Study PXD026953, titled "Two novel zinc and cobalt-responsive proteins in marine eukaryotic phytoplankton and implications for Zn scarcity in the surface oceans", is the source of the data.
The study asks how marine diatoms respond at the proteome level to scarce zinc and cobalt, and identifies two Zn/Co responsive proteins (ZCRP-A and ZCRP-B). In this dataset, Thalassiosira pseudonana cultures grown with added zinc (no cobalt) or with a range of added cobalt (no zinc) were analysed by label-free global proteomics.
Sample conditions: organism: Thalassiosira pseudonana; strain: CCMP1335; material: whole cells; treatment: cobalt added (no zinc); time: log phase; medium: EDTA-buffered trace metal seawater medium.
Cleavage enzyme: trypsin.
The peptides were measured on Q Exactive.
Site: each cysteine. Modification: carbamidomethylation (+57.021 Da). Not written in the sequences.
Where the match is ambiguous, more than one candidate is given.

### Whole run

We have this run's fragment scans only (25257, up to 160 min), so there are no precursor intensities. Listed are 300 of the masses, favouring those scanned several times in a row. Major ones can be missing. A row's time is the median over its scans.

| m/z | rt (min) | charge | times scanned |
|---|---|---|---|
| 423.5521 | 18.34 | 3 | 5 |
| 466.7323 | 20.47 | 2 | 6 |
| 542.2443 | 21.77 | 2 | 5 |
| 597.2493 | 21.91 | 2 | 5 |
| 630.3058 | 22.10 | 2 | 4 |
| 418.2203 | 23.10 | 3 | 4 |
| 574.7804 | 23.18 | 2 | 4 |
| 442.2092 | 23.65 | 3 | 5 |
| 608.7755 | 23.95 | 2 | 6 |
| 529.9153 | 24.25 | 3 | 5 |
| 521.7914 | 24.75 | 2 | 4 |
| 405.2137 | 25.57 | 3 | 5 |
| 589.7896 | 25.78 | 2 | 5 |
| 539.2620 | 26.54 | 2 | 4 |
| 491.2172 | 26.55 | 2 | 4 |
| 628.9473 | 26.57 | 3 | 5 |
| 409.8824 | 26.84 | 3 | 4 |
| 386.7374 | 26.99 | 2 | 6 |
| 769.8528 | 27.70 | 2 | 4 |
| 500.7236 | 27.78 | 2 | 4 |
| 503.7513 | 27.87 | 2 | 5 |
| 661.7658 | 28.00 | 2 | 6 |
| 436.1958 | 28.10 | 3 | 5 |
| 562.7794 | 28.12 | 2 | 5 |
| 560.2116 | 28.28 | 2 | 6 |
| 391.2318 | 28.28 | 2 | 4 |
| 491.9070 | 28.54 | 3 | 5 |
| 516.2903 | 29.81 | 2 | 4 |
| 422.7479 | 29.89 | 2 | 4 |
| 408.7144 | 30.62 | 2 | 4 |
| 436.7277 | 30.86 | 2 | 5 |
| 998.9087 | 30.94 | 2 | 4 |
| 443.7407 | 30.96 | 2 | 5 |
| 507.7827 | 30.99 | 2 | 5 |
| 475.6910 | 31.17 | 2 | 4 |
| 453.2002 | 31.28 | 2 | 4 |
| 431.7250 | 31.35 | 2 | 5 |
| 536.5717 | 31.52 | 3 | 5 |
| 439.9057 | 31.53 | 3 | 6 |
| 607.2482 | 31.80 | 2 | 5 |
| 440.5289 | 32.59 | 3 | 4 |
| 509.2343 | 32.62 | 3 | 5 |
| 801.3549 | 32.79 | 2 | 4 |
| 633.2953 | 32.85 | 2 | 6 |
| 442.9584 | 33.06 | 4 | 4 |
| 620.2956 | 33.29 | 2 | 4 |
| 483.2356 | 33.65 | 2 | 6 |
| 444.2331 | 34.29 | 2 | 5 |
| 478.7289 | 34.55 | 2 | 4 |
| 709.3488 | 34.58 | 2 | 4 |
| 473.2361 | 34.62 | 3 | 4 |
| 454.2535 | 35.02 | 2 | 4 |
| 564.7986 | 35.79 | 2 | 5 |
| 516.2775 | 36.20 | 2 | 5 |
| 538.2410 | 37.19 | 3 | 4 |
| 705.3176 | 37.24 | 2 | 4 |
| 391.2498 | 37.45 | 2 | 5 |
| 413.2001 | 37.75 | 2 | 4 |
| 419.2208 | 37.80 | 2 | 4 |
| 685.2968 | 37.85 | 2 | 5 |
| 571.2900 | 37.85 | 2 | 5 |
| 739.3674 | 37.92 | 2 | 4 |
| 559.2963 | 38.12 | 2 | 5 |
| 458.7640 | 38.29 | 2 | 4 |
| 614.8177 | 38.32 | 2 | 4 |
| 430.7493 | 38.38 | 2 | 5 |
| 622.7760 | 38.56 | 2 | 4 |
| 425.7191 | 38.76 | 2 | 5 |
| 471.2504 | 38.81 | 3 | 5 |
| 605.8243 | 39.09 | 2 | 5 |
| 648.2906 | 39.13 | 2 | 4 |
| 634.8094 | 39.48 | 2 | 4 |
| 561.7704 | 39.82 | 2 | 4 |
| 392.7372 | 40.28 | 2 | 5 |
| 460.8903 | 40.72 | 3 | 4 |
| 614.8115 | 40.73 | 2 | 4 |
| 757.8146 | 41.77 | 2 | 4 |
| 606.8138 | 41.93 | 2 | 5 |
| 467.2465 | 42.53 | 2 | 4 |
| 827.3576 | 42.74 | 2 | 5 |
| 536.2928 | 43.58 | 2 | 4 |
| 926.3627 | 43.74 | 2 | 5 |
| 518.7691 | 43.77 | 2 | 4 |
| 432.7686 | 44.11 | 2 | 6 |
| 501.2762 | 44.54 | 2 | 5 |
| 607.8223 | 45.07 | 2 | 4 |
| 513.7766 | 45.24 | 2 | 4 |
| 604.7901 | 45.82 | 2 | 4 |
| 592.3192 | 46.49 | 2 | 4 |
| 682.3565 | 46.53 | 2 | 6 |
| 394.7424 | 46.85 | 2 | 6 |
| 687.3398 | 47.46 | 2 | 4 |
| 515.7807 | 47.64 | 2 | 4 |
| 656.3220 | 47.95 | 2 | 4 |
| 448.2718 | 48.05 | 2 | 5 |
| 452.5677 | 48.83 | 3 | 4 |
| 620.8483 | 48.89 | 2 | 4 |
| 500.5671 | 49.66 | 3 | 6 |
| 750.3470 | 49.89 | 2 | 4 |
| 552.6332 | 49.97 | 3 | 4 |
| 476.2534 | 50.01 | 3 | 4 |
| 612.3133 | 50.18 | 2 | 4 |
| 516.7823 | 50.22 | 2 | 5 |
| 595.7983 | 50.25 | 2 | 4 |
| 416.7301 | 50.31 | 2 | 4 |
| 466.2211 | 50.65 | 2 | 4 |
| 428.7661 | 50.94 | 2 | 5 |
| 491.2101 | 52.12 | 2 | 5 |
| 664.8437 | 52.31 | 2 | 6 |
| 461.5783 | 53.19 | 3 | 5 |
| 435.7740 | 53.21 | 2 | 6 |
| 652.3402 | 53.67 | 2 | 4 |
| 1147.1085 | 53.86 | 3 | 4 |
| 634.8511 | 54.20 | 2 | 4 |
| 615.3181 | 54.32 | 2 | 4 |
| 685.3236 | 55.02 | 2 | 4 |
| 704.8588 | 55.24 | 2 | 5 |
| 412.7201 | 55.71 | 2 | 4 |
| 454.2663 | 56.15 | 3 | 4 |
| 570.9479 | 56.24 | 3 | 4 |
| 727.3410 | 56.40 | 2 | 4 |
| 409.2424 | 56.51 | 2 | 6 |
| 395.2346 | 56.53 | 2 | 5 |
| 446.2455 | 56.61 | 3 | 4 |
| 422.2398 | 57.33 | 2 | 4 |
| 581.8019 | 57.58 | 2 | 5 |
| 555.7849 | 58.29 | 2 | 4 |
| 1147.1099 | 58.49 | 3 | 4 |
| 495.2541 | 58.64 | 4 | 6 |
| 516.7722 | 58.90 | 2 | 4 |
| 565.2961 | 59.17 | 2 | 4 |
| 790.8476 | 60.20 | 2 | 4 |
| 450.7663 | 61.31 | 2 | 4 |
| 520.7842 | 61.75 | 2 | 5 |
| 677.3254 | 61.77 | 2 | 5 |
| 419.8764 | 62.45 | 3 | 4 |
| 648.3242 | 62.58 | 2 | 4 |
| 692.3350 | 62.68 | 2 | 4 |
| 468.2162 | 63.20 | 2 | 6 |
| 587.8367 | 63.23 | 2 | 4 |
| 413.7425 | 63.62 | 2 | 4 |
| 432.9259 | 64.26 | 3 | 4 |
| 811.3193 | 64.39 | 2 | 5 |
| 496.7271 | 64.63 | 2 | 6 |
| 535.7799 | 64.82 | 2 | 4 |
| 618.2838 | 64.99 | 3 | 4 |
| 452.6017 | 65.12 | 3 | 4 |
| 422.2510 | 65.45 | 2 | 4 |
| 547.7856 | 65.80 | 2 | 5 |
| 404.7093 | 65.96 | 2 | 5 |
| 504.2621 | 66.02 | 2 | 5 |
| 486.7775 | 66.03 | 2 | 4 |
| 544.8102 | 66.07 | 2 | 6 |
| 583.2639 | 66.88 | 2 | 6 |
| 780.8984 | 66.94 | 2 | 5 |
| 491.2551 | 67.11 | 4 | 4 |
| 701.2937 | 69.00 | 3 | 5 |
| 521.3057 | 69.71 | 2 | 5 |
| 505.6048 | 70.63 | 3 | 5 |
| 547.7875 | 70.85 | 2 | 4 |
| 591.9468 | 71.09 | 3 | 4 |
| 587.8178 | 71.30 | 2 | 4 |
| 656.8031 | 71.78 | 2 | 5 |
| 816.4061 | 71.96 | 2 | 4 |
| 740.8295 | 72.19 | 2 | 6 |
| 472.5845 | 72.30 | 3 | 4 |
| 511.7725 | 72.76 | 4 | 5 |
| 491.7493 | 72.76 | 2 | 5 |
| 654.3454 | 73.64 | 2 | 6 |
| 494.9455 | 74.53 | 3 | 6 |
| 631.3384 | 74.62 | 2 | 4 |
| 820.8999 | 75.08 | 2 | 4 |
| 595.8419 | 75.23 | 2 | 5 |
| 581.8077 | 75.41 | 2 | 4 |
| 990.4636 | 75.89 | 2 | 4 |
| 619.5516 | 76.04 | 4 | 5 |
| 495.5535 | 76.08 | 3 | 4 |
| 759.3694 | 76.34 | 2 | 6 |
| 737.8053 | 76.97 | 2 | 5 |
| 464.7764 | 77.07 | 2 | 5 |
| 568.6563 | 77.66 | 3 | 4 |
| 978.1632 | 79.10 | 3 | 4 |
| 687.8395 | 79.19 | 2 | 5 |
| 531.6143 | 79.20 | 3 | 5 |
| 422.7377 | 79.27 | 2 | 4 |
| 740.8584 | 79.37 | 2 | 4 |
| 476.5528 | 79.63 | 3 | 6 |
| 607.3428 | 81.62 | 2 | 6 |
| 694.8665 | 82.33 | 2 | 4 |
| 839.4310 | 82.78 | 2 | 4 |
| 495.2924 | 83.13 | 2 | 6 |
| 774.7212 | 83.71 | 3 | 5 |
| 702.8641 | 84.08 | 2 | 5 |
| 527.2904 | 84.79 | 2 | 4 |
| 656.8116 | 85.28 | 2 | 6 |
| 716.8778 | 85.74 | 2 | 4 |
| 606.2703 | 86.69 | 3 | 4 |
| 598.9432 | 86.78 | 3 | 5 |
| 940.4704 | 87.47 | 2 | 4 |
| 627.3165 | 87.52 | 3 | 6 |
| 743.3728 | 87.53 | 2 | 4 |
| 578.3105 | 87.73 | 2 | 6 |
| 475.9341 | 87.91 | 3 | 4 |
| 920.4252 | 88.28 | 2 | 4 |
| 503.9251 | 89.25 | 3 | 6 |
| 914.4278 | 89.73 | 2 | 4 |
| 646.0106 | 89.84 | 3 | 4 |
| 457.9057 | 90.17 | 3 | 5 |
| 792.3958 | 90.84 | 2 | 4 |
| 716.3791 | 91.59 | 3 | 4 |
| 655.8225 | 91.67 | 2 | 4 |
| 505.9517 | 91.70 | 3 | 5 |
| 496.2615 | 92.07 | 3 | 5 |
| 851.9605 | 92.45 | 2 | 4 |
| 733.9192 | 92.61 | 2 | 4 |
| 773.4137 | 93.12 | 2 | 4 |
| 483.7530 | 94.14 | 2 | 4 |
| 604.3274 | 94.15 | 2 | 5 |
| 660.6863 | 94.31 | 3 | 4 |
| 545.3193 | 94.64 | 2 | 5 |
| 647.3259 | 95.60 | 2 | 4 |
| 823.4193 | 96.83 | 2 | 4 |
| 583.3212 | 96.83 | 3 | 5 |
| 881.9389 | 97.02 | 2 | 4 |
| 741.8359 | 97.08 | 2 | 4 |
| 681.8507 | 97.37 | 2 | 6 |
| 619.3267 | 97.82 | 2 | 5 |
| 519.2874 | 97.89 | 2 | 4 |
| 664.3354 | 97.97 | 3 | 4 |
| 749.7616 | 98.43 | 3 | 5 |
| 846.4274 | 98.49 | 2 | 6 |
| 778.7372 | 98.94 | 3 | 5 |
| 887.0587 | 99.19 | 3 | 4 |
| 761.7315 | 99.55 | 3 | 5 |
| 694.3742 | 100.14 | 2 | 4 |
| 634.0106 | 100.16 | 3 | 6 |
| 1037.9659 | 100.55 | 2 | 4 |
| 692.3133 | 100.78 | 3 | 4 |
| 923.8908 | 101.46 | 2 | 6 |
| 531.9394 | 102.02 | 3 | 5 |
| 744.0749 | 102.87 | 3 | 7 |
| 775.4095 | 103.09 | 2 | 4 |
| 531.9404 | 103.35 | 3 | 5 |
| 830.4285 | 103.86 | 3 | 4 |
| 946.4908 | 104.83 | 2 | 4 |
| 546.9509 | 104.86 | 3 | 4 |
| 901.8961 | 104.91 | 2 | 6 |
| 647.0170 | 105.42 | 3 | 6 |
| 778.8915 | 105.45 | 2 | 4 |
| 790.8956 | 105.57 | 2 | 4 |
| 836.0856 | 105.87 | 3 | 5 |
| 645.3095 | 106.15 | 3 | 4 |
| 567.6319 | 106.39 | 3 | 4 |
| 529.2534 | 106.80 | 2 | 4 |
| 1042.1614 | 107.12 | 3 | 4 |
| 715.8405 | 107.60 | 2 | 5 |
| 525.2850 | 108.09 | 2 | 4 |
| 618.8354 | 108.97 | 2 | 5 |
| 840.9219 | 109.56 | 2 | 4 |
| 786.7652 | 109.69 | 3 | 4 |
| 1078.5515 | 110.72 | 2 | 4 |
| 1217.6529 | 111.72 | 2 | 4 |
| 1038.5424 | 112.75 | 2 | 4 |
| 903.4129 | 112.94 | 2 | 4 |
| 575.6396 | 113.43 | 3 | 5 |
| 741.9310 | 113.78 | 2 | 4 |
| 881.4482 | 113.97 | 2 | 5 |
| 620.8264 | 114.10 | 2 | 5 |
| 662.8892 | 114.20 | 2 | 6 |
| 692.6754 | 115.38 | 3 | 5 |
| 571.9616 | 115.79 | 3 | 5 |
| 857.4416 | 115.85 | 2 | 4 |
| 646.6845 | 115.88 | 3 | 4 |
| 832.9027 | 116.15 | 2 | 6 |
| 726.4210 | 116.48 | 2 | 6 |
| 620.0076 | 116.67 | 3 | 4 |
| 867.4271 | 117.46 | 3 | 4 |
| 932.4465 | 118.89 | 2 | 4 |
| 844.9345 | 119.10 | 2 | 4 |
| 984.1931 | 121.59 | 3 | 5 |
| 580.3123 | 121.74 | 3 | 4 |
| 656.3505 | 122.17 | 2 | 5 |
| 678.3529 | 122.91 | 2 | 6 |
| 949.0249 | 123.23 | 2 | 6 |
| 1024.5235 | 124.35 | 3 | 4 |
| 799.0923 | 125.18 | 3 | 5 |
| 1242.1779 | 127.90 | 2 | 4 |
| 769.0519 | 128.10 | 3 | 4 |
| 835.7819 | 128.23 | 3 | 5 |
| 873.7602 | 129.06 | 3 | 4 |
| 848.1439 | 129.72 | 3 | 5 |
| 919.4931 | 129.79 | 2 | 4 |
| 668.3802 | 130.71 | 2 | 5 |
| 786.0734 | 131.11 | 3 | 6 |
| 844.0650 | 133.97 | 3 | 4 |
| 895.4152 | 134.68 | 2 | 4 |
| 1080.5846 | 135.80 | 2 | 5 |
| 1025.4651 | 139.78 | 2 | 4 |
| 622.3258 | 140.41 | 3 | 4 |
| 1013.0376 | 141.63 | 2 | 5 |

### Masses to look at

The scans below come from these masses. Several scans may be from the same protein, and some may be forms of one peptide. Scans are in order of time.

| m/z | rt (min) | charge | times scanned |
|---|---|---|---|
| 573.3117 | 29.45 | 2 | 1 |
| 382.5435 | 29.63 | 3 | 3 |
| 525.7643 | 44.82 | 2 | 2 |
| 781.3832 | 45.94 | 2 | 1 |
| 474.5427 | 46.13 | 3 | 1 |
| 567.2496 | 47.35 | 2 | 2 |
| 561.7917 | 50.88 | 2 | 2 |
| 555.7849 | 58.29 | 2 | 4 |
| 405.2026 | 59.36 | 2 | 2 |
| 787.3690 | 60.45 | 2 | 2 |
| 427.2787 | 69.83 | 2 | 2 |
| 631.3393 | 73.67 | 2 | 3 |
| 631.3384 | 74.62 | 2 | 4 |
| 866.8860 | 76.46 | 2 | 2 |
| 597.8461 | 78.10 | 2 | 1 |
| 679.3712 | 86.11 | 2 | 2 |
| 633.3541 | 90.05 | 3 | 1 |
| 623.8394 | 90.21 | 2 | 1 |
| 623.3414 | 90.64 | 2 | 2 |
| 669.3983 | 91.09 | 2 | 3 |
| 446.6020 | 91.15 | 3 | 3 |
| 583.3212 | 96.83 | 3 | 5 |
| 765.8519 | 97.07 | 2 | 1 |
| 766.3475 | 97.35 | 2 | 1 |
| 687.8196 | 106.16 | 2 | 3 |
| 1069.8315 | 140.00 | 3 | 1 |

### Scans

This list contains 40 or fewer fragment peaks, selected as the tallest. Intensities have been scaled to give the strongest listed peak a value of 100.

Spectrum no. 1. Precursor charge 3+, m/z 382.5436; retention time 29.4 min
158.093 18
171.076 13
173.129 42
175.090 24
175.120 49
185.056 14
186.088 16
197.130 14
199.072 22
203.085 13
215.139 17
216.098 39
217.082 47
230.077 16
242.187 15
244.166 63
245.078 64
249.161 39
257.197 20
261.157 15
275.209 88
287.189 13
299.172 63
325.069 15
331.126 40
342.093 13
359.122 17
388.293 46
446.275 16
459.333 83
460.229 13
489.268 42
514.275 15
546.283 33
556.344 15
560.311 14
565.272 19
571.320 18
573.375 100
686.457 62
Annotation: 275.209 = y2 +KK, 388.293 = y3 +I, 459.333 = y4 +A, 573.375 = y5 +N, 287.189 = y5²⁺, 686.457 = y6 +I, 216.098 = b2 +TN, 331.126 = b3 +D, 257.197 = y2-H2O, 556.344 = y5-NH3, 514.275 = y9-NH3²⁺, 199.072 = b2-NH3, 158.093 = internal NA-CO, 186.088 = internal NA, 217.082 = internal DE-CO, 230.077 = internal ND, 242.187 = internal IK, 245.078 = internal DE, 299.172 = internal INA, 359.122 = internal NDE
Match: TNDEINAIKK [0.99]
Source protein: Ca2+-dependent membrane-binding protein annexin (THAPSDRAFT_268316, B8BV10, Thalassiosira pseudonana)

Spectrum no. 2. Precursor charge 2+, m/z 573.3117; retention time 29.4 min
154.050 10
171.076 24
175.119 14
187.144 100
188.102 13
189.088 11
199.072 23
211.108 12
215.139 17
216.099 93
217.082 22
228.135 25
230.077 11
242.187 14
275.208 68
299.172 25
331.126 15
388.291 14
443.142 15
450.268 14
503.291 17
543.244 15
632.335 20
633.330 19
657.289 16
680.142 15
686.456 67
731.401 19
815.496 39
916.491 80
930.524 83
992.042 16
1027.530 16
The same neutral mass as scan 1, in a different charge state and at about the same time. Recurring here: that scan's b2, b3, y2, y3 and y6.
Annotation: 275.208 = y2 +KK, 388.291 = y3 +I, 686.456 = y6 +INA, 815.496 = y7 +E, 930.524 = y8 +D, 216.099 = b2 +TN, 331.126 = b3 +D, 1027.530 = y9-NH3, 199.072 = b2-NH3, 443.142 = b4-NH3, 188.102 = a2, 228.135 = internal IN, 230.077 = internal ND, 242.187 = internal IK, 299.172 = internal INA
Match: TNDEINAIKK [0.99]
Source protein: Ca2+-dependent membrane-binding protein annexin (THAPSDRAFT_268316, B8BV10, Thalassiosira pseudonana)

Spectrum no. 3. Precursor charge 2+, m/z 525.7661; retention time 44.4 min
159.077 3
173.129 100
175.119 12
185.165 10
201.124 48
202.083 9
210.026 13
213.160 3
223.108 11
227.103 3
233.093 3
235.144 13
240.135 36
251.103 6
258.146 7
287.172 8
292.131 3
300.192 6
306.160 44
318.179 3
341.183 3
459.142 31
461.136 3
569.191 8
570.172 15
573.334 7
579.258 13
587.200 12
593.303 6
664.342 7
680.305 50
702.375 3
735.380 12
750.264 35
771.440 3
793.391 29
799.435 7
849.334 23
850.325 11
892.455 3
Annotation: 175.119 = y1 +R, 306.160 = y2 +M, 579.258 = y5 +SAD, 680.305 = y6 +T, 793.391 = y7 +I, 892.455 = y8 +V, 159.077 = b2 +GT, 258.146 = b3 +V, 240.135 = b3-H2O
Match: GTVITSADMR [0.99]
Source protein: Plastid lipid-associated protein/fibrillin conserved domain-containing protein (THAPSDRAFT_1219, B8BQA8, Thalassiosira pseudonana)

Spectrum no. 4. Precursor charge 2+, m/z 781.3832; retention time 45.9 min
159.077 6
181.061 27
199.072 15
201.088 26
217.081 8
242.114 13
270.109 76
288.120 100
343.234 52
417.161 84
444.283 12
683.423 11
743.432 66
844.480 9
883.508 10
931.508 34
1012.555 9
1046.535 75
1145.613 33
Annotation: 343.234 = y3 +PVK, 444.283 = y4 +T, 743.432 = y7 +PTT, 844.480 = y8 +T, 931.508 = y9 +S, 1046.535 = y10 +D, 1145.613 = y11 +V, 217.081 = b2 +[+42.0106]-SS, 288.120 = b3 +A, 417.161 = b4 +E, 199.072 = b2-H2O, 270.109 = b3-H2O, 159.077 = internal SA, 201.088 = internal AE
Match: [+42.0106]-SSAEVDSTPTTTPVK [0.99]
Source protein: Silicon transporter (SIT2, Q0QVM7, Thalassiosira pseudonana)

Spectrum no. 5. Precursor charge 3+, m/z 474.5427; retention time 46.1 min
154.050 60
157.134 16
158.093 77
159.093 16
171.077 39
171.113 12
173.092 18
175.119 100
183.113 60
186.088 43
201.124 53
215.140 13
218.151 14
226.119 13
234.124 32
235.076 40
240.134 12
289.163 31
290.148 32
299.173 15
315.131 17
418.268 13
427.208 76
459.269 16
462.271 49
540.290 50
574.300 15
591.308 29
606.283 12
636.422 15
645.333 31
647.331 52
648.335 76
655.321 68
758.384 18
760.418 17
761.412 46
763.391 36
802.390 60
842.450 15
Annotation: 175.119 = y1 +R, 290.148 = y2 +D, 427.208 = y3 +H, 540.290 = y4 +I, 655.321 = y5 +D, 802.390 = y6 +F, 235.076 = b2 +SM[+15.9949], 158.093 = y1-NH3, 171.077 = b2-CH4SO, 315.131 = internal AEN
Match: SM[+15.9949]AENAFDIHDR [0.99]
Source protein: Plastid lipid-associated protein/fibrillin conserved domain-containing protein (THAPSDRAFT_1219, B8BQA8, Thalassiosira pseudonana)

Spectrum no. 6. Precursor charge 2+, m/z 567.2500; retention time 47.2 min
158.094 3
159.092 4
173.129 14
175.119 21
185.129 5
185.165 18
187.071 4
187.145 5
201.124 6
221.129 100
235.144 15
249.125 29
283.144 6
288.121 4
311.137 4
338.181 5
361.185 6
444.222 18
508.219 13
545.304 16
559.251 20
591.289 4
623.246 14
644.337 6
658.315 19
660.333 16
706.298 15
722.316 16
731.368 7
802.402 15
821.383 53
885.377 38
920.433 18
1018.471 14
Annotation: 175.119 = y1 +R, 508.219 = y4 +EGM[+15.9949], 623.246 = y5 +D, 722.316 = y6 +V, 885.377 = y7 +Y, 249.125 = b2 +TF, 158.094 = y1-NH3, 444.222 = y4-CH4SO, 559.251 = y5-CH4SO, 658.315 = y6-CH4SO, 821.383 = y7-CH4SO, 221.129 = a2, 187.071 = internal EG, 283.144 = internal FY-CO, 311.137 = internal FY
Match: TFYVDEGM[+15.9949]R [0.99]
Source protein: Plastid lipid-associated protein/fibrillin conserved domain-containing protein (THAPSDRAFT_1219, B8BQA8, Thalassiosira pseudonana)

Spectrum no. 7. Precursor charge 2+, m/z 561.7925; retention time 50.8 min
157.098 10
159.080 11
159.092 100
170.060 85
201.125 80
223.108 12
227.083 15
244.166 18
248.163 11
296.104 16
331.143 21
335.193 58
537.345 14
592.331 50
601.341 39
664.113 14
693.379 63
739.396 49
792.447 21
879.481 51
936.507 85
Annotation: 248.163 = y2 +TK, 335.193 = y3 +S, 592.331 = y6 +SAV, 693.379 = y7 +T, 792.447 = y8 +V, 879.481 = y9 +S, 936.507 = y10 +G, 331.143 = b3 +WGS, 201.125 = internal VT, 159.092 = Imm-W
Match: WGSVTSAVSTK [0.99]
Source protein: Uncharacterized protein (THAPSDRAFT_4518, B8BZI0, Thalassiosira pseudonana)

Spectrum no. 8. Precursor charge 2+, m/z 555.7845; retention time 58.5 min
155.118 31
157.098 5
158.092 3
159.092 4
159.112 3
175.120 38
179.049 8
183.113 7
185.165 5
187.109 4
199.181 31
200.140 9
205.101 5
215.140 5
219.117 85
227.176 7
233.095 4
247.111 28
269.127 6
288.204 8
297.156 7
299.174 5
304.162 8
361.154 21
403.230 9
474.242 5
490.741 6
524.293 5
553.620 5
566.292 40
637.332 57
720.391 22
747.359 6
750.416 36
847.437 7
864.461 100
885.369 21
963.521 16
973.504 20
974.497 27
Annotation: 175.120 = y1 +R, 304.162 = y2 +E, 403.230 = y3 +V, 566.292 = y4 +Y, 637.332 = y5 +A, 750.416 = y6 +L, 864.461 = y7 +N, 963.521 = y8 +V, 247.111 = b2 +M[+15.9949]V, 361.154 = b3 +N, 474.242 = b4 +L, 158.092 = y1-NH3, 847.437 = y7-NH3, 183.113 = b2-CH4SO, 297.156 = b3-CH4SO, 219.117 = a2, 299.174 = internal NLA
Match: M[+15.9949]VNLAYVER [0.99]
Source protein: Ca2+-dependent membrane-binding protein annexin (THAPSDRAFT_268316, B8BV10, Thalassiosira pseudonana)

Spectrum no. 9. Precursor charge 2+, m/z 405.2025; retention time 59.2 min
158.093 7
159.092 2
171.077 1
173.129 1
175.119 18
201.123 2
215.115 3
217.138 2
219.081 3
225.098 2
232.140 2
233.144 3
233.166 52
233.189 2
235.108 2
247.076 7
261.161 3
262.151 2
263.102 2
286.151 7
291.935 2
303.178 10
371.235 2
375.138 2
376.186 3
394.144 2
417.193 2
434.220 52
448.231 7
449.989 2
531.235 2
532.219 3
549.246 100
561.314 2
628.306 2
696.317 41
Annotation: 175.119 = y1 +R, 232.140 = y2 +G, 303.178 = y3 +A, 434.220 = y4 +M, 549.246 = y5 +D, 696.317 = y6 +F, 261.161 = b2 +LF, 376.186 = b3 +D, 158.093 = y1-NH3, 215.115 = y2-NH3, 286.151 = y3-NH3, 417.193 = y4-NH3, 531.235 = y5-H2O, 532.219 = y5-NH3, 233.166 = a2, 219.081 = internal DM-CO, 235.108 = internal FD-CO, 247.076 = internal DM, 263.102 = internal FD, 394.144 = internal FDM
Match: LFDMAGR [0.99]
Source protein: Ca2+-dependent membrane-binding protein annexin (THAPSDRAFT_268316, B8BV10, Thalassiosira pseudonana)

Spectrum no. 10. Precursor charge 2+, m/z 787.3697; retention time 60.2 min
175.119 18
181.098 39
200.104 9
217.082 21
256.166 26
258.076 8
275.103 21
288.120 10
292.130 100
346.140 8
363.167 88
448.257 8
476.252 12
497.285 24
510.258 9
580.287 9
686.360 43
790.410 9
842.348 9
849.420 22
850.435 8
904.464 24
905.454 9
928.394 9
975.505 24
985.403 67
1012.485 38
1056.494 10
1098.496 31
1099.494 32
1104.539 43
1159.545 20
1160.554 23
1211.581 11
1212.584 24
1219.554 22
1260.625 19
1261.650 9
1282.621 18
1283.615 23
Annotation: 510.258 = y4, 928.394 = y8, 985.403 = y9 +G, 1098.496 = y10 +L, 1211.581 = y11 +L, 1282.621 = y12 +A, 292.130 = b2 +YQ, 363.167 = b3 +A, 476.252 = b4 +L, 790.410 = b8, 275.103 = b2-NH3, 346.140 = b3-NH3, 448.257 = a4, 1099.494 = y10 iso1, 1283.615 = y12 iso1
Match: YQALLGSGCNAYEK [0.99]
Source protein: Ca2+-dependent membrane-binding protein annexin (THAPSDRAFT_268316, B8BV10, Thalassiosira pseudonana)
Likely also present: AALVYGQMNEPPGAR, 2+, precursor 787.39. Ions: 175.119 = y1, 256.166 = b3, 497.285 = y5, 1056.494 = y10, 1219.554 = y11

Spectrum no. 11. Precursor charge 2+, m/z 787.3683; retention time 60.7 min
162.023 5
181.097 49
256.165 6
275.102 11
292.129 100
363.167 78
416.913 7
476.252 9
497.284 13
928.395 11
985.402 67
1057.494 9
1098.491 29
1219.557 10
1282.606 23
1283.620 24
Same precursor as scan 10. Recurring here: that scan's b2, b3, b4, y8, y9, y10 and y12.
Annotation: 928.395 = y8, 985.402 = y9 +G, 1098.491 = y10 +L, 1282.606 = y12 +AL, 292.129 = b2 +YQ, 363.167 = b3 +A, 476.252 = b4 +L, 275.102 = b2-NH3, 1283.620 = y12 iso1
Match: YQALLGSGCNAYEK [0.90]
Source protein: Ca2+-dependent membrane-binding protein annexin (THAPSDRAFT_268316, B8BV10, Thalassiosira pseudonana)

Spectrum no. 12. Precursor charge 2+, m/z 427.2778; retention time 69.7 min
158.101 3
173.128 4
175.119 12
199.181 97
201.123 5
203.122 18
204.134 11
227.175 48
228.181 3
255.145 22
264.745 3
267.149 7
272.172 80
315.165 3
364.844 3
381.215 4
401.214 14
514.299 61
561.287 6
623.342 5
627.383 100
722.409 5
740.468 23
Annotation: 175.119 = y1 +R, 272.172 = y2 +P, 401.214 = y3 +E, 514.299 = y4 +I, 627.383 = y5 +I, 740.468 = y6 +L, 227.175 = b2 +LL, 255.145 = y2-NH3, 199.181 = a2, 228.181 = b2 iso1
Match: LLIIEPR [0.99]
Source protein: Mitochondrial inner membrane protease subunit (TPP1, B8BZJ0, Thalassiosira pseudonana)

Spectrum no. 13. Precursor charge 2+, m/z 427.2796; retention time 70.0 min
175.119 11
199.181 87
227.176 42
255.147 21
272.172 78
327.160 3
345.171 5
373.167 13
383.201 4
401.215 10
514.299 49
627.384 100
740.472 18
The same precursor as scan 12 and at about the same time. The peaks in common include scan 12's b2, y1, y2, y3, y4, y5 and y6.
Annotation: 175.119 = y1 +R, 272.172 = y2 +P, 401.215 = y3 +E, 514.299 = y4 +I, 627.384 = y5 +I, 740.472 = y6 +L, 227.176 = b2 +LL, 255.147 = y2-NH3, 383.201 = y3-H2O, 199.181 = a2
Match: LLIIEPR [0.99]
Source protein: Mitochondrial inner membrane protease subunit (TPP1, B8BZJ0, Thalassiosira pseudonana)

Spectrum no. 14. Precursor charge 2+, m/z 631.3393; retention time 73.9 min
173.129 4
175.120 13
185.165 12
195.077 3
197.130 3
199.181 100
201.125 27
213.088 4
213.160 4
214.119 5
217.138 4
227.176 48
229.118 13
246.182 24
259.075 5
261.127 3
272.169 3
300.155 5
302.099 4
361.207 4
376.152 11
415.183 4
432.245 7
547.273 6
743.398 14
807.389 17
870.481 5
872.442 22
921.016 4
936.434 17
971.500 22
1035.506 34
Annotation: 246.182 = y2 +VK, 361.207 = y3 +D, 432.245 = y4 +A, 547.273 = y5 +D, 807.389 = y7 +M[+15.9949]I, 936.434 = y8 +E, 1035.506 = y9 +V, 227.176 = b2 +LI, 743.398 = y7-CH4SO, 872.442 = y8-CH4SO, 971.500 = y9-CH4SO, 199.181 = a2, 185.165 = internal IV-CO, 201.125 = internal VE-CO, 213.160 = internal IV, 229.118 = internal VE, 261.127 = internal M[+15.9949]I, 300.155 = internal IDA, 302.099 = internal DAD, 376.152 = internal VEM[+15.9949], 415.183 = internal IDAD
Match: LIVEM[+15.9949]IDADVK [0.99]
Source protein: Ca2+-dependent membrane-binding protein annexin (THAPSDRAFT_268316, B8BV10, Thalassiosira pseudonana)

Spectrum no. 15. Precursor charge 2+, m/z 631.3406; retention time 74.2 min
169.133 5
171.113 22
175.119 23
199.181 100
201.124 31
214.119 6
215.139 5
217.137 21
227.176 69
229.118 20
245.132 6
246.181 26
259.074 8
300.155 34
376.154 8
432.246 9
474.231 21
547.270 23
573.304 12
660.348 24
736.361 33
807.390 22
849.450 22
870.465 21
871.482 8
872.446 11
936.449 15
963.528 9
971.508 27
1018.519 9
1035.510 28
The same precursor as scan 14 and at about the same time. The peaks in common include scan 14's b2, y2, y4, y5, y7, y8 and y9.
Annotation: 246.181 = y2 +VK, 432.246 = y4 +AD, 547.270 = y5 +D, 660.348 = y6 +I, 807.390 = y7 +M[+15.9949], 936.449 = y8 +E, 1035.510 = y9 +V, 227.176 = b2 +LI, 971.508 = y9-CH4SO, 199.181 = a2, 201.124 = internal VE-CO, 229.118 = internal VE, 300.155 = internal IDA, 376.154 = internal VEM[+15.9949]
Match: LIVEM[+15.9949]IDADVK [0.99]
Source protein: Ca2+-dependent membrane-binding protein annexin (THAPSDRAFT_268316, B8BV10, Thalassiosira pseudonana)

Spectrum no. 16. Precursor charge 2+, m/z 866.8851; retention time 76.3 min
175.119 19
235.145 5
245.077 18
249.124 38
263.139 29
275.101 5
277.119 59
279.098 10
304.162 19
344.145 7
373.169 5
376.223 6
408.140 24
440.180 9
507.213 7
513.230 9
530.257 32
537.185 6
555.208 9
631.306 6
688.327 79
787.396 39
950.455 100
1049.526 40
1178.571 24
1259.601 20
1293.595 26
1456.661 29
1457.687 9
Annotation: 175.119 = y1 +R, 304.162 = y2 +E, 530.257 = y4 +PE, 631.306 = y5 +T, 688.327 = y6 +G, 787.396 = y7 +V, 950.455 = y8 +Y, 1049.526 = y9 +V, 1178.571 = y10 +E, 1293.595 = y11 +D, 1456.661 = y12 +Y, 277.119 = b2 +FE, 440.180 = b3 +Y, 555.208 = b4 +D, 513.230 = y4-NH3, 249.124 = a2, 235.145 = internal VY-CO, 245.077 = internal DE, 263.139 = internal VY, 279.098 = internal YD, 344.145 = internal DEV, 408.140 = internal EYD, 507.213 = internal YDEV, 537.185 = internal EYDE
Match: FEYDEVYVGTPEER [0.99]
Source protein: Silicon transporter (SIT2, Q0QVM7, Thalassiosira pseudonana)

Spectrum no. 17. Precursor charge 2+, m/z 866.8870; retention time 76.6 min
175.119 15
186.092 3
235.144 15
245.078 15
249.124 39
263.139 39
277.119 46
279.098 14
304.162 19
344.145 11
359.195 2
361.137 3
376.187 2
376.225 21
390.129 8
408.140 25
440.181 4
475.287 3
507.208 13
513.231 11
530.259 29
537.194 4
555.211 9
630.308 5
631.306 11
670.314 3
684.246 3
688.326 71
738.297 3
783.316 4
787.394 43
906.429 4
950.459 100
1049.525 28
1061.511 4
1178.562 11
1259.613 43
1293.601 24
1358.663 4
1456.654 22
Same precursor as scan 16 and at about the same time. Recurring here: that scan's y5, y6, y7, y8, y9, y10, y11 and y12.
Annotation: 175.119 = y1 +R, 304.162 = y2 +E, 530.259 = y4 +PE, 631.306 = y5 +T, 688.326 = y6 +G, 787.394 = y7 +V, 950.459 = y8 +Y, 1049.525 = y9 +V, 1178.562 = y10 +E, 1293.601 = y11 +D, 1456.654 = y12 +Y, 277.119 = b2 +FE, 440.181 = b3 +Y, 555.211 = b4 +D, 684.246 = b5 +E, 783.316 = b6 +V, 513.231 = y4-NH3, 670.314 = y6-H2O, 537.194 = b4-H2O, 249.124 = a2, 235.144 = internal VY-CO, 245.078 = internal DE, 263.139 = internal VY, 279.098 = internal YD, 344.145 = internal DEV, 390.129 = internal EYD-H2O, 408.140 = internal EYD, 507.208 = internal YDEV
Match: FEYDEVYVGTPEER [0.99]
Source protein: Silicon transporter (SIT2, Q0QVM7, Thalassiosira pseudonana)

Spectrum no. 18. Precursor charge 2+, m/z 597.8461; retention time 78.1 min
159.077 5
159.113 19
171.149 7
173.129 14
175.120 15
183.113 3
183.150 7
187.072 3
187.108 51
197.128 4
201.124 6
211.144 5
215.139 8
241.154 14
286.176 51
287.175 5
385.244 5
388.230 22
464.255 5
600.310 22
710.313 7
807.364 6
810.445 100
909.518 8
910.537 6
Annotation: 175.120 = y1 +R, 388.230 = y4 +VGG, 600.310 = y6 +PD, 810.445 = y8 +PL, 909.518 = y9 +V, 187.108 = b2 +SV, 286.176 = b3 +V, 385.244 = b4 +V, 159.113 = a2, 183.150 = internal PL-CO, 197.128 = internal VP, 211.144 = internal PL
Match: SVVVPLPDVGGR [0.99]
Source protein: AAA+ ATPase domain-containing protein (THAPSDRAFT_bd1455, B8LEX1, Thalassiosira pseudonana)

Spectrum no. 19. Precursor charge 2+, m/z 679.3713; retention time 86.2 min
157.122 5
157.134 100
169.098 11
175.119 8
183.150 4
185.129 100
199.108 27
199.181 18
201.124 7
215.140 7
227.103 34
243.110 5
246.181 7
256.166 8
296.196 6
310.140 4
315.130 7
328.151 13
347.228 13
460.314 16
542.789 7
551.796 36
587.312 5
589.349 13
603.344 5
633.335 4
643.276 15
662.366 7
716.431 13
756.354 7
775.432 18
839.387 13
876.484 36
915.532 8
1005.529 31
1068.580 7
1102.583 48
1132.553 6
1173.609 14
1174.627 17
Annotation: 246.181 = y2 +VK, 347.228 = y3 +T, 460.314 = y4 +L, 589.349 = y5 +E, 775.432 = y6 +W, 876.484 = y7 +T, 1005.529 = y8 +E, 1102.583 = y9 +P, 551.796 = y9²⁺, 1173.609 = y10 +A, 587.312 = y10²⁺, 185.129 = b2 +AI, 256.166 = b3 +A, 542.789 = y9-H2O²⁺, 157.134 = a2, 169.098 = internal AP, 199.108 = internal PE-CO, 201.124 = internal TV, 215.140 = internal LT, 227.103 = internal PE, 310.140 = internal PET-H2O, 328.151 = internal PET, 643.276 = internal PETWE, 756.354 = internal PETWEL
Match: AIAPETWELTVK [0.99]
Source protein: Plastid lipid-associated protein/fibrillin conserved domain-containing protein (THAPSDRAFT_1219, B8BQA8, Thalassiosira pseudonana)

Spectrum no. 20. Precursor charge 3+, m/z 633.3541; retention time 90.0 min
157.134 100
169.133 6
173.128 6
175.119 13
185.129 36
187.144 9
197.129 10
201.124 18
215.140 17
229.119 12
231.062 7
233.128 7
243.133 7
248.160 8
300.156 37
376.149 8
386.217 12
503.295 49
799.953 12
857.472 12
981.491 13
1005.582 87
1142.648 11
Annotation: 175.119 = y1 +R, 386.217 = y4 +GPG, 1005.582 = y11, 503.295 = y11²⁺, 1142.648 = y12 +H, 799.953 = y16²⁺, 857.472 = y17²⁺ +D, 185.129 = b2 +AL, 300.156 = b3 +D, 157.134 = a2, 169.133 = internal PV-CO, 187.144 = internal LT-CO, 197.129 = internal PV, 201.124 = internal LD-CO, 215.140 = internal LT, 229.119 = internal LD, 243.133 = internal LE
Match: ALDLELTHPGPVGVLGPGR [0.90]
Source protein: Redoxin domain-containing protein (THAPSDRAFT_270271, B8CEJ4, Thalassiosira pseudonana)

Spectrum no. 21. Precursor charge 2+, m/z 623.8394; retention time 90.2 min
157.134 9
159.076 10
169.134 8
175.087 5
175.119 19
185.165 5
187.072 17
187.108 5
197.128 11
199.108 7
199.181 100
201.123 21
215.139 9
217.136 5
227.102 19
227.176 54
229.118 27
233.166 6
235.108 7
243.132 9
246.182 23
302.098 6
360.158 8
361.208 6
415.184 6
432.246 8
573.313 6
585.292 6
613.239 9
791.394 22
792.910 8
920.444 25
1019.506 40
Annotation: 246.182 = y2 +VK, 361.208 = y3 +D, 432.246 = y4 +A, 791.394 = y7 +MID, 920.444 = y8 +E, 1019.506 = y9 +V, 227.176 = b2 +LI, 199.181 = a2, 159.076 = internal DA-CO, 187.072 = internal DA, 201.123 = internal VE-CO, 229.118 = internal VE, 302.098 = internal DAD, 360.158 = internal VEM, 415.184 = internal IDAD
Match: LIVEMIDADVK via the M+1 peak [0.90]
Source protein: Ca2+-dependent membrane-binding protein annexin (THAPSDRAFT_268316, B8BV10, Thalassiosira pseudonana)

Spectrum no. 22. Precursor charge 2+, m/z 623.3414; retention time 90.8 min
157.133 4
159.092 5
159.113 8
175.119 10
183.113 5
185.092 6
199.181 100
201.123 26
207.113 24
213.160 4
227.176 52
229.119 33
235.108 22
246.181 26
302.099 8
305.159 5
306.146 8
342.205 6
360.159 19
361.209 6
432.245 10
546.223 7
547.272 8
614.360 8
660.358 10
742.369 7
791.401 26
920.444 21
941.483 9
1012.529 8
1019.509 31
Against scan 14, this peptide measures about 16.00 Da lighter. Recurring here: scan 14's b2, y2, y3, y4 and y5. Moved by the same mass: that scan's y7 to 791.401, y8 to 920.444, y9 to 1019.509.
Annotation: 246.181 = y2 +VK, 361.209 = y3 +D, 432.245 = y4 +A, 547.272 = y5 +D, 660.358 = y6 +I, 791.401 = y7 +M, 920.444 = y8 +E, 1019.509 = y9 +V, 227.176 = b2 +LI, 199.181 = a2, 201.123 = internal VE-CO, 213.160 = internal IV, 229.119 = internal VE, 302.099 = internal DAD, 342.205 = internal IVE, 360.159 = internal VEM
Match: LIVEMIDADVK [0.99]
Source protein: Ca2+-dependent membrane-binding protein annexin (THAPSDRAFT_268316, B8BV10, Thalassiosira pseudonana)

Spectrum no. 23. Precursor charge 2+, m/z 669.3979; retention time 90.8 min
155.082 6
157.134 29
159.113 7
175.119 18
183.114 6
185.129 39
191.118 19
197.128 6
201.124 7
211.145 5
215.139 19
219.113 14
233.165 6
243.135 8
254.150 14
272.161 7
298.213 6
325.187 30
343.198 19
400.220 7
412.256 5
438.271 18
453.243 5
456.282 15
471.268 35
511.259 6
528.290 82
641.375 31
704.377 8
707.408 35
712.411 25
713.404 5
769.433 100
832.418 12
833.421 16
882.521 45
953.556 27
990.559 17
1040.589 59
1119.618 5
Annotation: 175.119 = y1 +R, 471.268 = y4 +PAQ, 528.290 = y5 +G, 641.375 = y6 +L, 712.411 = y7 +A, 769.433 = y8 +G, 882.521 = y9 +L, 953.556 = y10 +A, 1040.589 = y11 +S, 185.129 = b2 +AL, 298.213 = b3 +I, 456.282 = b5 +SA, 511.259 = y5-NH3, 438.271 = b5-H2O, 157.134 = a2, 155.082 = internal GP, 183.114 = internal IS-H2O, 201.124 = internal IS, 254.150 = internal ISA-H2O, 272.161 = internal ISA
Match: ALISALGALGPAQR [0.99]
Source protein: Ca2+-dependent membrane-binding protein annexin (THAPSDRAFT_268316, B8BV10, Thalassiosira pseudonana)

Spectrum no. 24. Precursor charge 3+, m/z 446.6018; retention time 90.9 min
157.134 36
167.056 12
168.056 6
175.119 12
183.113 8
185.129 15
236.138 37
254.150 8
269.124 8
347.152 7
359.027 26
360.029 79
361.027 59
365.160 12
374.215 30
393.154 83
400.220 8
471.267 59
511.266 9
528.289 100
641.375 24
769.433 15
The same neutral mass as scan 23, in a different charge state and at about the same time. Recurring here: that scan's b2, y1, y4, y5, y6 and y8.
Annotation: 175.119 = y1 +R, 374.215 = y3 +AQ, 471.267 = y4 +P, 236.138 = y4²⁺, 528.289 = y5 +G, 641.375 = y6 +L, 769.433 = y8 +GA, 185.129 = b2 +AL, 511.266 = y5-NH3, 157.134 = a2
Match: ALISALGALGPAQR [0.99]
Source protein: Ca2+-dependent membrane-binding protein annexin (THAPSDRAFT_268316, B8BV10, Thalassiosira pseudonana)

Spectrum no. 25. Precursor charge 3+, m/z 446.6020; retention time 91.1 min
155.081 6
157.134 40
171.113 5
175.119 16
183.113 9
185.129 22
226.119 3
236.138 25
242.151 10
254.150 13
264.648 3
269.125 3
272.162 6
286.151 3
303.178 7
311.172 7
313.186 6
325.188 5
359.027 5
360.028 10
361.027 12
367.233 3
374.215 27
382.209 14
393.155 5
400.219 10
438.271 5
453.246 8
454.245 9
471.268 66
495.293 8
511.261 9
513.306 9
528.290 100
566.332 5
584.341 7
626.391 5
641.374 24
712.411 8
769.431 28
The same precursor as scan 24 and at about the same time. Recurring here: that scan's b2, y1, y3, y4, y4²⁺, y5, y6 and y8.
Annotation: 175.119 = y1 +R, 303.178 = y2 +Q, 374.215 = y3 +A, 471.268 = y4 +P, 236.138 = y4²⁺, 528.290 = y5 +G, 264.648 = y5²⁺, 641.374 = y6 +L, 712.411 = y7 +A, 769.431 = y8 +G, 185.129 = b2 +AL, 626.391 = b7, 286.151 = y2-NH3, 454.245 = y4-NH3, 511.261 = y5-NH3, 367.233 = b4-H2O, 438.271 = b5-H2O, 157.134 = a2, 155.081 = internal GP, 171.113 = internal LG, 226.119 = internal GPA, 242.151 = internal ALG, 254.150 = internal ISA-H2O, 272.162 = internal ISA, 313.186 = internal ALGA
Match: ALISALGALGPAQR [0.98]
Source protein: Ca2+-dependent membrane-binding protein annexin (THAPSDRAFT_268316, B8BV10, Thalassiosira pseudonana)

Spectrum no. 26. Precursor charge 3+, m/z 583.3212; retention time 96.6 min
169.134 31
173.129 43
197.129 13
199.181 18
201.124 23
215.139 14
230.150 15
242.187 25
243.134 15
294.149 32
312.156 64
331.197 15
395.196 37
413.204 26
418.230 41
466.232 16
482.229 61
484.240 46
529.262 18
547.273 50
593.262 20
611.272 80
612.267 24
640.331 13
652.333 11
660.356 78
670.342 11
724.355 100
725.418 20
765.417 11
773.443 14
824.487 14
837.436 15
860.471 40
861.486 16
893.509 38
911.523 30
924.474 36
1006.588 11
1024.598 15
Annotation: 294.149 = y2 +M[+15.9949]K, 395.196 = y3 +T, 482.229 = y4 +S, 611.272 = y5 +E, 724.355 = y6 +I, 837.436 = y7 +I, 924.474 = y8 +S, 242.187 = b2 +LK, 725.418 = b7, 824.487 = b8 +V, 911.523 = b9 +S, 1024.598 = b10 +I, 230.150 = y2-CH4SO, 331.197 = y3-CH4SO, 418.230 = y4-CH4SO, 547.273 = y5-CH4SO, 593.262 = y5-H2O, 660.356 = y6-CH4SO, 773.443 = y7-CH4SO, 860.471 = y8-CH4SO, 893.509 = b9-H2O, 1006.588 = b10-H2O, 169.134 = internal PV-CO, 173.129 = internal SI-CO, 197.129 = internal PV, 201.124 = internal SI, 215.139 = internal IE-CO, 243.134 = internal IE, 312.156 = internal PVD, 413.204 = internal PVDT, 484.240 = internal PVDTA
Match: LKPVDTAVSIIESTM[+15.9949]K [0.99]
Source protein: Ca2+-dependent membrane-binding protein annexin (THAPSDRAFT_268316, B8BV10, Thalassiosira pseudonana)

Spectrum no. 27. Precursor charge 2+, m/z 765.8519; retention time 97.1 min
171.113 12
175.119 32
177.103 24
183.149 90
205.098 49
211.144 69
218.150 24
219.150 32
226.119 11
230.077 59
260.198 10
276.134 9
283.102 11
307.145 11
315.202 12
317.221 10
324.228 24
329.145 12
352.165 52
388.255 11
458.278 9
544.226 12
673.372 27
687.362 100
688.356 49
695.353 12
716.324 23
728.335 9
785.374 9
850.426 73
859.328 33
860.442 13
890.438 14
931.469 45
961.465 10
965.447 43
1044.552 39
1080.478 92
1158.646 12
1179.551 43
Annotation: 175.119 = y1 +R, 687.362 = y5, 850.426 = y6 +Y, 965.447 = y7 +D, 1080.478 = y8 +D, 1179.551 = y9 +V, 205.098 = b2 +FG, 352.165 = b3 +F, 177.103 = a2, 226.119 = internal PQ
Match: FGFVDDYPQTWR [0.99]
Source protein: SET domain-containing protein (THAPSDRAFT_21203, B8BTW6, Thalassiosira pseudonana)

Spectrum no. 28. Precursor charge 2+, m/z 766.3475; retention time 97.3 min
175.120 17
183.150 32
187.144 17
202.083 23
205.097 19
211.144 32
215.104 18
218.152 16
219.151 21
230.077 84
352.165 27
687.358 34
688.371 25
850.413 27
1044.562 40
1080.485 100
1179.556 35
Annotation: 175.120 = y1 +R, 687.358 = y5, 850.413 = y6 +Y, 1080.485 = y8 +DD, 1179.556 = y9 +V, 205.097 = b2 +FG, 352.165 = b3 +F, 215.104 = internal VD
Match: FGFVDDYPQTWR via the M+1 peak [0.90]
Source protein: SET domain-containing protein (THAPSDRAFT_21203, B8BTW6, Thalassiosira pseudonana)

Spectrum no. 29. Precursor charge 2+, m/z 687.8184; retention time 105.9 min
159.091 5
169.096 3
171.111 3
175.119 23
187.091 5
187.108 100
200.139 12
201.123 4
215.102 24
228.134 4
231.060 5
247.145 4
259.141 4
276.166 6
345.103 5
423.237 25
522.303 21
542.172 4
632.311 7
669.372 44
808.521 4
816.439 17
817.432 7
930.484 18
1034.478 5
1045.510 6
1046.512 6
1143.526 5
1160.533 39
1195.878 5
Annotation: 175.119 = y1 +R, 276.166 = y2 +T, 423.237 = y3 +F, 522.303 = y4 +V, 669.372 = y5 +F, 816.439 = y6 +F, 930.484 = y7 +N, 1045.510 = y8 +D, 1160.533 = y9 +D, 215.102 = b2 +DV, 259.141 = y2-NH3, 542.172 = b5-NH3, 187.108 = a2, 231.060 = internal DD, 247.145 = internal FV, 345.103 = internal DDN, 1046.512 = y8 iso1
Match: DVDDNFFVFTR [0.99]
Source protein: Plastid lipid-associated protein/fibrillin conserved domain-containing protein (THAPSDRAFT_1219, B8BQA8, Thalassiosira pseudonana)

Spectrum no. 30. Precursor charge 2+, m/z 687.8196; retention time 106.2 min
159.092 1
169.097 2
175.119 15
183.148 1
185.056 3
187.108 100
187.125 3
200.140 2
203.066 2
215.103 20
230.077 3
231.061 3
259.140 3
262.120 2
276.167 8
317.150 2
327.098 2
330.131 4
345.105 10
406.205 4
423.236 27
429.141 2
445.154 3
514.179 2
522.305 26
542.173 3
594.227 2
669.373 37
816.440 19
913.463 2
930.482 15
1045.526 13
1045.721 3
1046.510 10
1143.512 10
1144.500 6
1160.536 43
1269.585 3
Same precursor as scan 29 and at about the same time. Recurring here: that scan's y1, y2, y3, y4, y5, y6, y7 and y9.
Annotation: 175.119 = y1 +R, 276.167 = y2 +T, 423.236 = y3 +F, 522.305 = y4 +V, 669.373 = y5 +F, 816.440 = y6 +F, 930.482 = y7 +N, 1160.536 = y9 +DD, 215.103 = b2 +DV, 330.131 = b3 +D, 445.154 = b4 +D, 259.140 = y2-NH3, 406.205 = y3-NH3, 913.463 = y7-NH3, 1143.512 = y9-NH3, 542.173 = b5-NH3, 187.108 = a2, 203.066 = internal DD-CO, 230.077 = internal DN, 231.061 = internal DD, 262.120 = internal NF, 345.105 = internal DDN
Match: DVDDNFFVFTR [0.99]
Source protein: Plastid lipid-associated protein/fibrillin conserved domain-containing protein (THAPSDRAFT_1219, B8BQA8, Thalassiosira pseudonana)

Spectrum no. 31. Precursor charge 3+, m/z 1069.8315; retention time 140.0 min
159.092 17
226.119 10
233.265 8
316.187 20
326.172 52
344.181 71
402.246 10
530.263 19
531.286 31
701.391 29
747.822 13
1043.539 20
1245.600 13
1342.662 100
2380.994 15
Annotation: 402.246 = y3 +NIR, 531.286 = y4 +E, 701.391 = y6 +AV, 1043.539 = y9 +IND, 1245.600 = y11 +SD, 1342.662 = y12 +P, 344.181 = b3 +[+42.0106]-TSL, 530.263 = b4 +W, 326.172 = b3-H2O, 316.187 = a3, 226.119 = internal PQ, 159.092 = Imm-W
Match: [+42.0106]-TSLWPQACLFGNDADFPSDINDAVENIR [0.90]
Source protein: Ca2+-dependent membrane-binding protein annexin (THAPSDRAFT_268316, B8BV10, Thalassiosira pseudonana)

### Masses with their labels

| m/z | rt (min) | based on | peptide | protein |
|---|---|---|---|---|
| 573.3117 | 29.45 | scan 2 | TNDEINAIKK | Ca2+-dependent membrane-binding protein annexin (B8BV10) |
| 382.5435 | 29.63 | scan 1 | TNDEINAIKK | Ca2+-dependent membrane-binding protein annexin (B8BV10) |
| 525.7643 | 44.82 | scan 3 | GTVITSADMR | Plastid lipid-associated protein/fibrillin conserved domain-containing protein (B8BQA8) |
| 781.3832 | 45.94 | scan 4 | [+42.0106]-SSAEVDSTPTTTPVK | SIT2 |
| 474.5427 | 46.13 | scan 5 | SM[+15.9949]AENAFDIHDR | Plastid lipid-associated protein/fibrillin conserved domain-containing protein (B8BQA8) |
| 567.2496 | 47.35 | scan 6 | TFYVDEGM[+15.9949]R | Plastid lipid-associated protein/fibrillin conserved domain-containing protein (B8BQA8) |
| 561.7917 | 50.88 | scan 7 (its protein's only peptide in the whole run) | WGSVTSAVSTK | Uncharacterized protein (B8BZI0) (rests on one peptide) |
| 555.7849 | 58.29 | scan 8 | M[+15.9949]VNLAYVER | Ca2+-dependent membrane-binding protein annexin (B8BV10) |
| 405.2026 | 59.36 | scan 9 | LFDMAGR | Ca2+-dependent membrane-binding protein annexin (B8BV10) |
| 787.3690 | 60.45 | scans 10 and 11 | YQALLGSGCNAYEK | Ca2+-dependent membrane-binding protein annexin (B8BV10) |
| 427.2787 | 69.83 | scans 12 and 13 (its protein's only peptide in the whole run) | LLIIEPR | TPP1 (rests on one peptide) |
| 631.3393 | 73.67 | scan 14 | LIVEM[+15.9949]IDADVK | Ca2+-dependent membrane-binding protein annexin (B8BV10) |
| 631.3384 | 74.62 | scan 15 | LIVEM[+15.9949]IDADVK | Ca2+-dependent membrane-binding protein annexin (B8BV10) |
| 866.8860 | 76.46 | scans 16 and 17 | FEYDEVYVGTPEER | SIT2 |
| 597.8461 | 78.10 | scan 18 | SVVVPLPDVGGR | AAA+ ATPase domain-containing protein (B8LEX1) |
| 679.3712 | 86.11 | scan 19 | AIAPETWELTVK | Plastid lipid-associated protein/fibrillin conserved domain-containing protein (B8BQA8) |
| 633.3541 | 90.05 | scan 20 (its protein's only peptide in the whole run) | ALDLELTHPGPVGVLGPGR | Redoxin domain-containing protein (B8CEJ4) (rests on one peptide) |
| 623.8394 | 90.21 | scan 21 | LIVEMIDADVK via the M+1 peak | Ca2+-dependent membrane-binding protein annexin (B8BV10) |
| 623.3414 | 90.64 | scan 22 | LIVEMIDADVK | Ca2+-dependent membrane-binding protein annexin (B8BV10) |
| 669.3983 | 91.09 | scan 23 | ALISALGALGPAQR | Ca2+-dependent membrane-binding protein annexin (B8BV10) |
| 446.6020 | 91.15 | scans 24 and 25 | ALISALGALGPAQR | Ca2+-dependent membrane-binding protein annexin (B8BV10) |
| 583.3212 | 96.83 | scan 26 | LKPVDTAVSIIESTM[+15.9949]K | Ca2+-dependent membrane-binding protein annexin (B8BV10) |
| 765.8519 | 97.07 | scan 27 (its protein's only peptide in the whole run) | FGFVDDYPQTWR | SET domain-containing protein (B8BTW6) (rests on one peptide) |
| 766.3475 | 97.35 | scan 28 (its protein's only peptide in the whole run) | FGFVDDYPQTWR via the M+1 peak | SET domain-containing protein (B8BTW6) (rests on one peptide) |
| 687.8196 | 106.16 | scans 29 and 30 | DVDDNFFVFTR | Plastid lipid-associated protein/fibrillin conserved domain-containing protein (B8BQA8) |
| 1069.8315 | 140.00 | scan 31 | [+42.0106]-TSLWPQACLFGNDADFPSDINDAVENIR | Ca2+-dependent membrane-binding protein annexin (B8BV10) |

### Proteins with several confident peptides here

- Scans 1, 2, 8, 9, 10, 11, 14, 15, 21, 22, 23, 24, 25, 26 and 31: 8 peptides of Ca2+-dependent membrane-binding protein annexin (THAPSDRAFT_268316, B8BV10, Thalassiosira pseudonana). These scans cover residues 2-29, 41-54, 122-131, 184-190, 210-218, 247-262, 278-291 and 312-322 of its 323 residues.
- Scans 3, 5, 6, 19, 29 and 30: 5 peptides of Plastid lipid-associated protein/fibrillin conserved domain-containing protein (THAPSDRAFT_1219, B8BQA8, Thalassiosira pseudonana). These scans cover residues 164-175, 216-237, 280-288 and 292-302 of its 303 residues.
- Scans 4, 16 and 17: 2 peptides of Silicon transporter (SIT2, Q0QVM7, Thalassiosira pseudonana). These scans cover residues 2-16 and 455-468 of its 528 residues.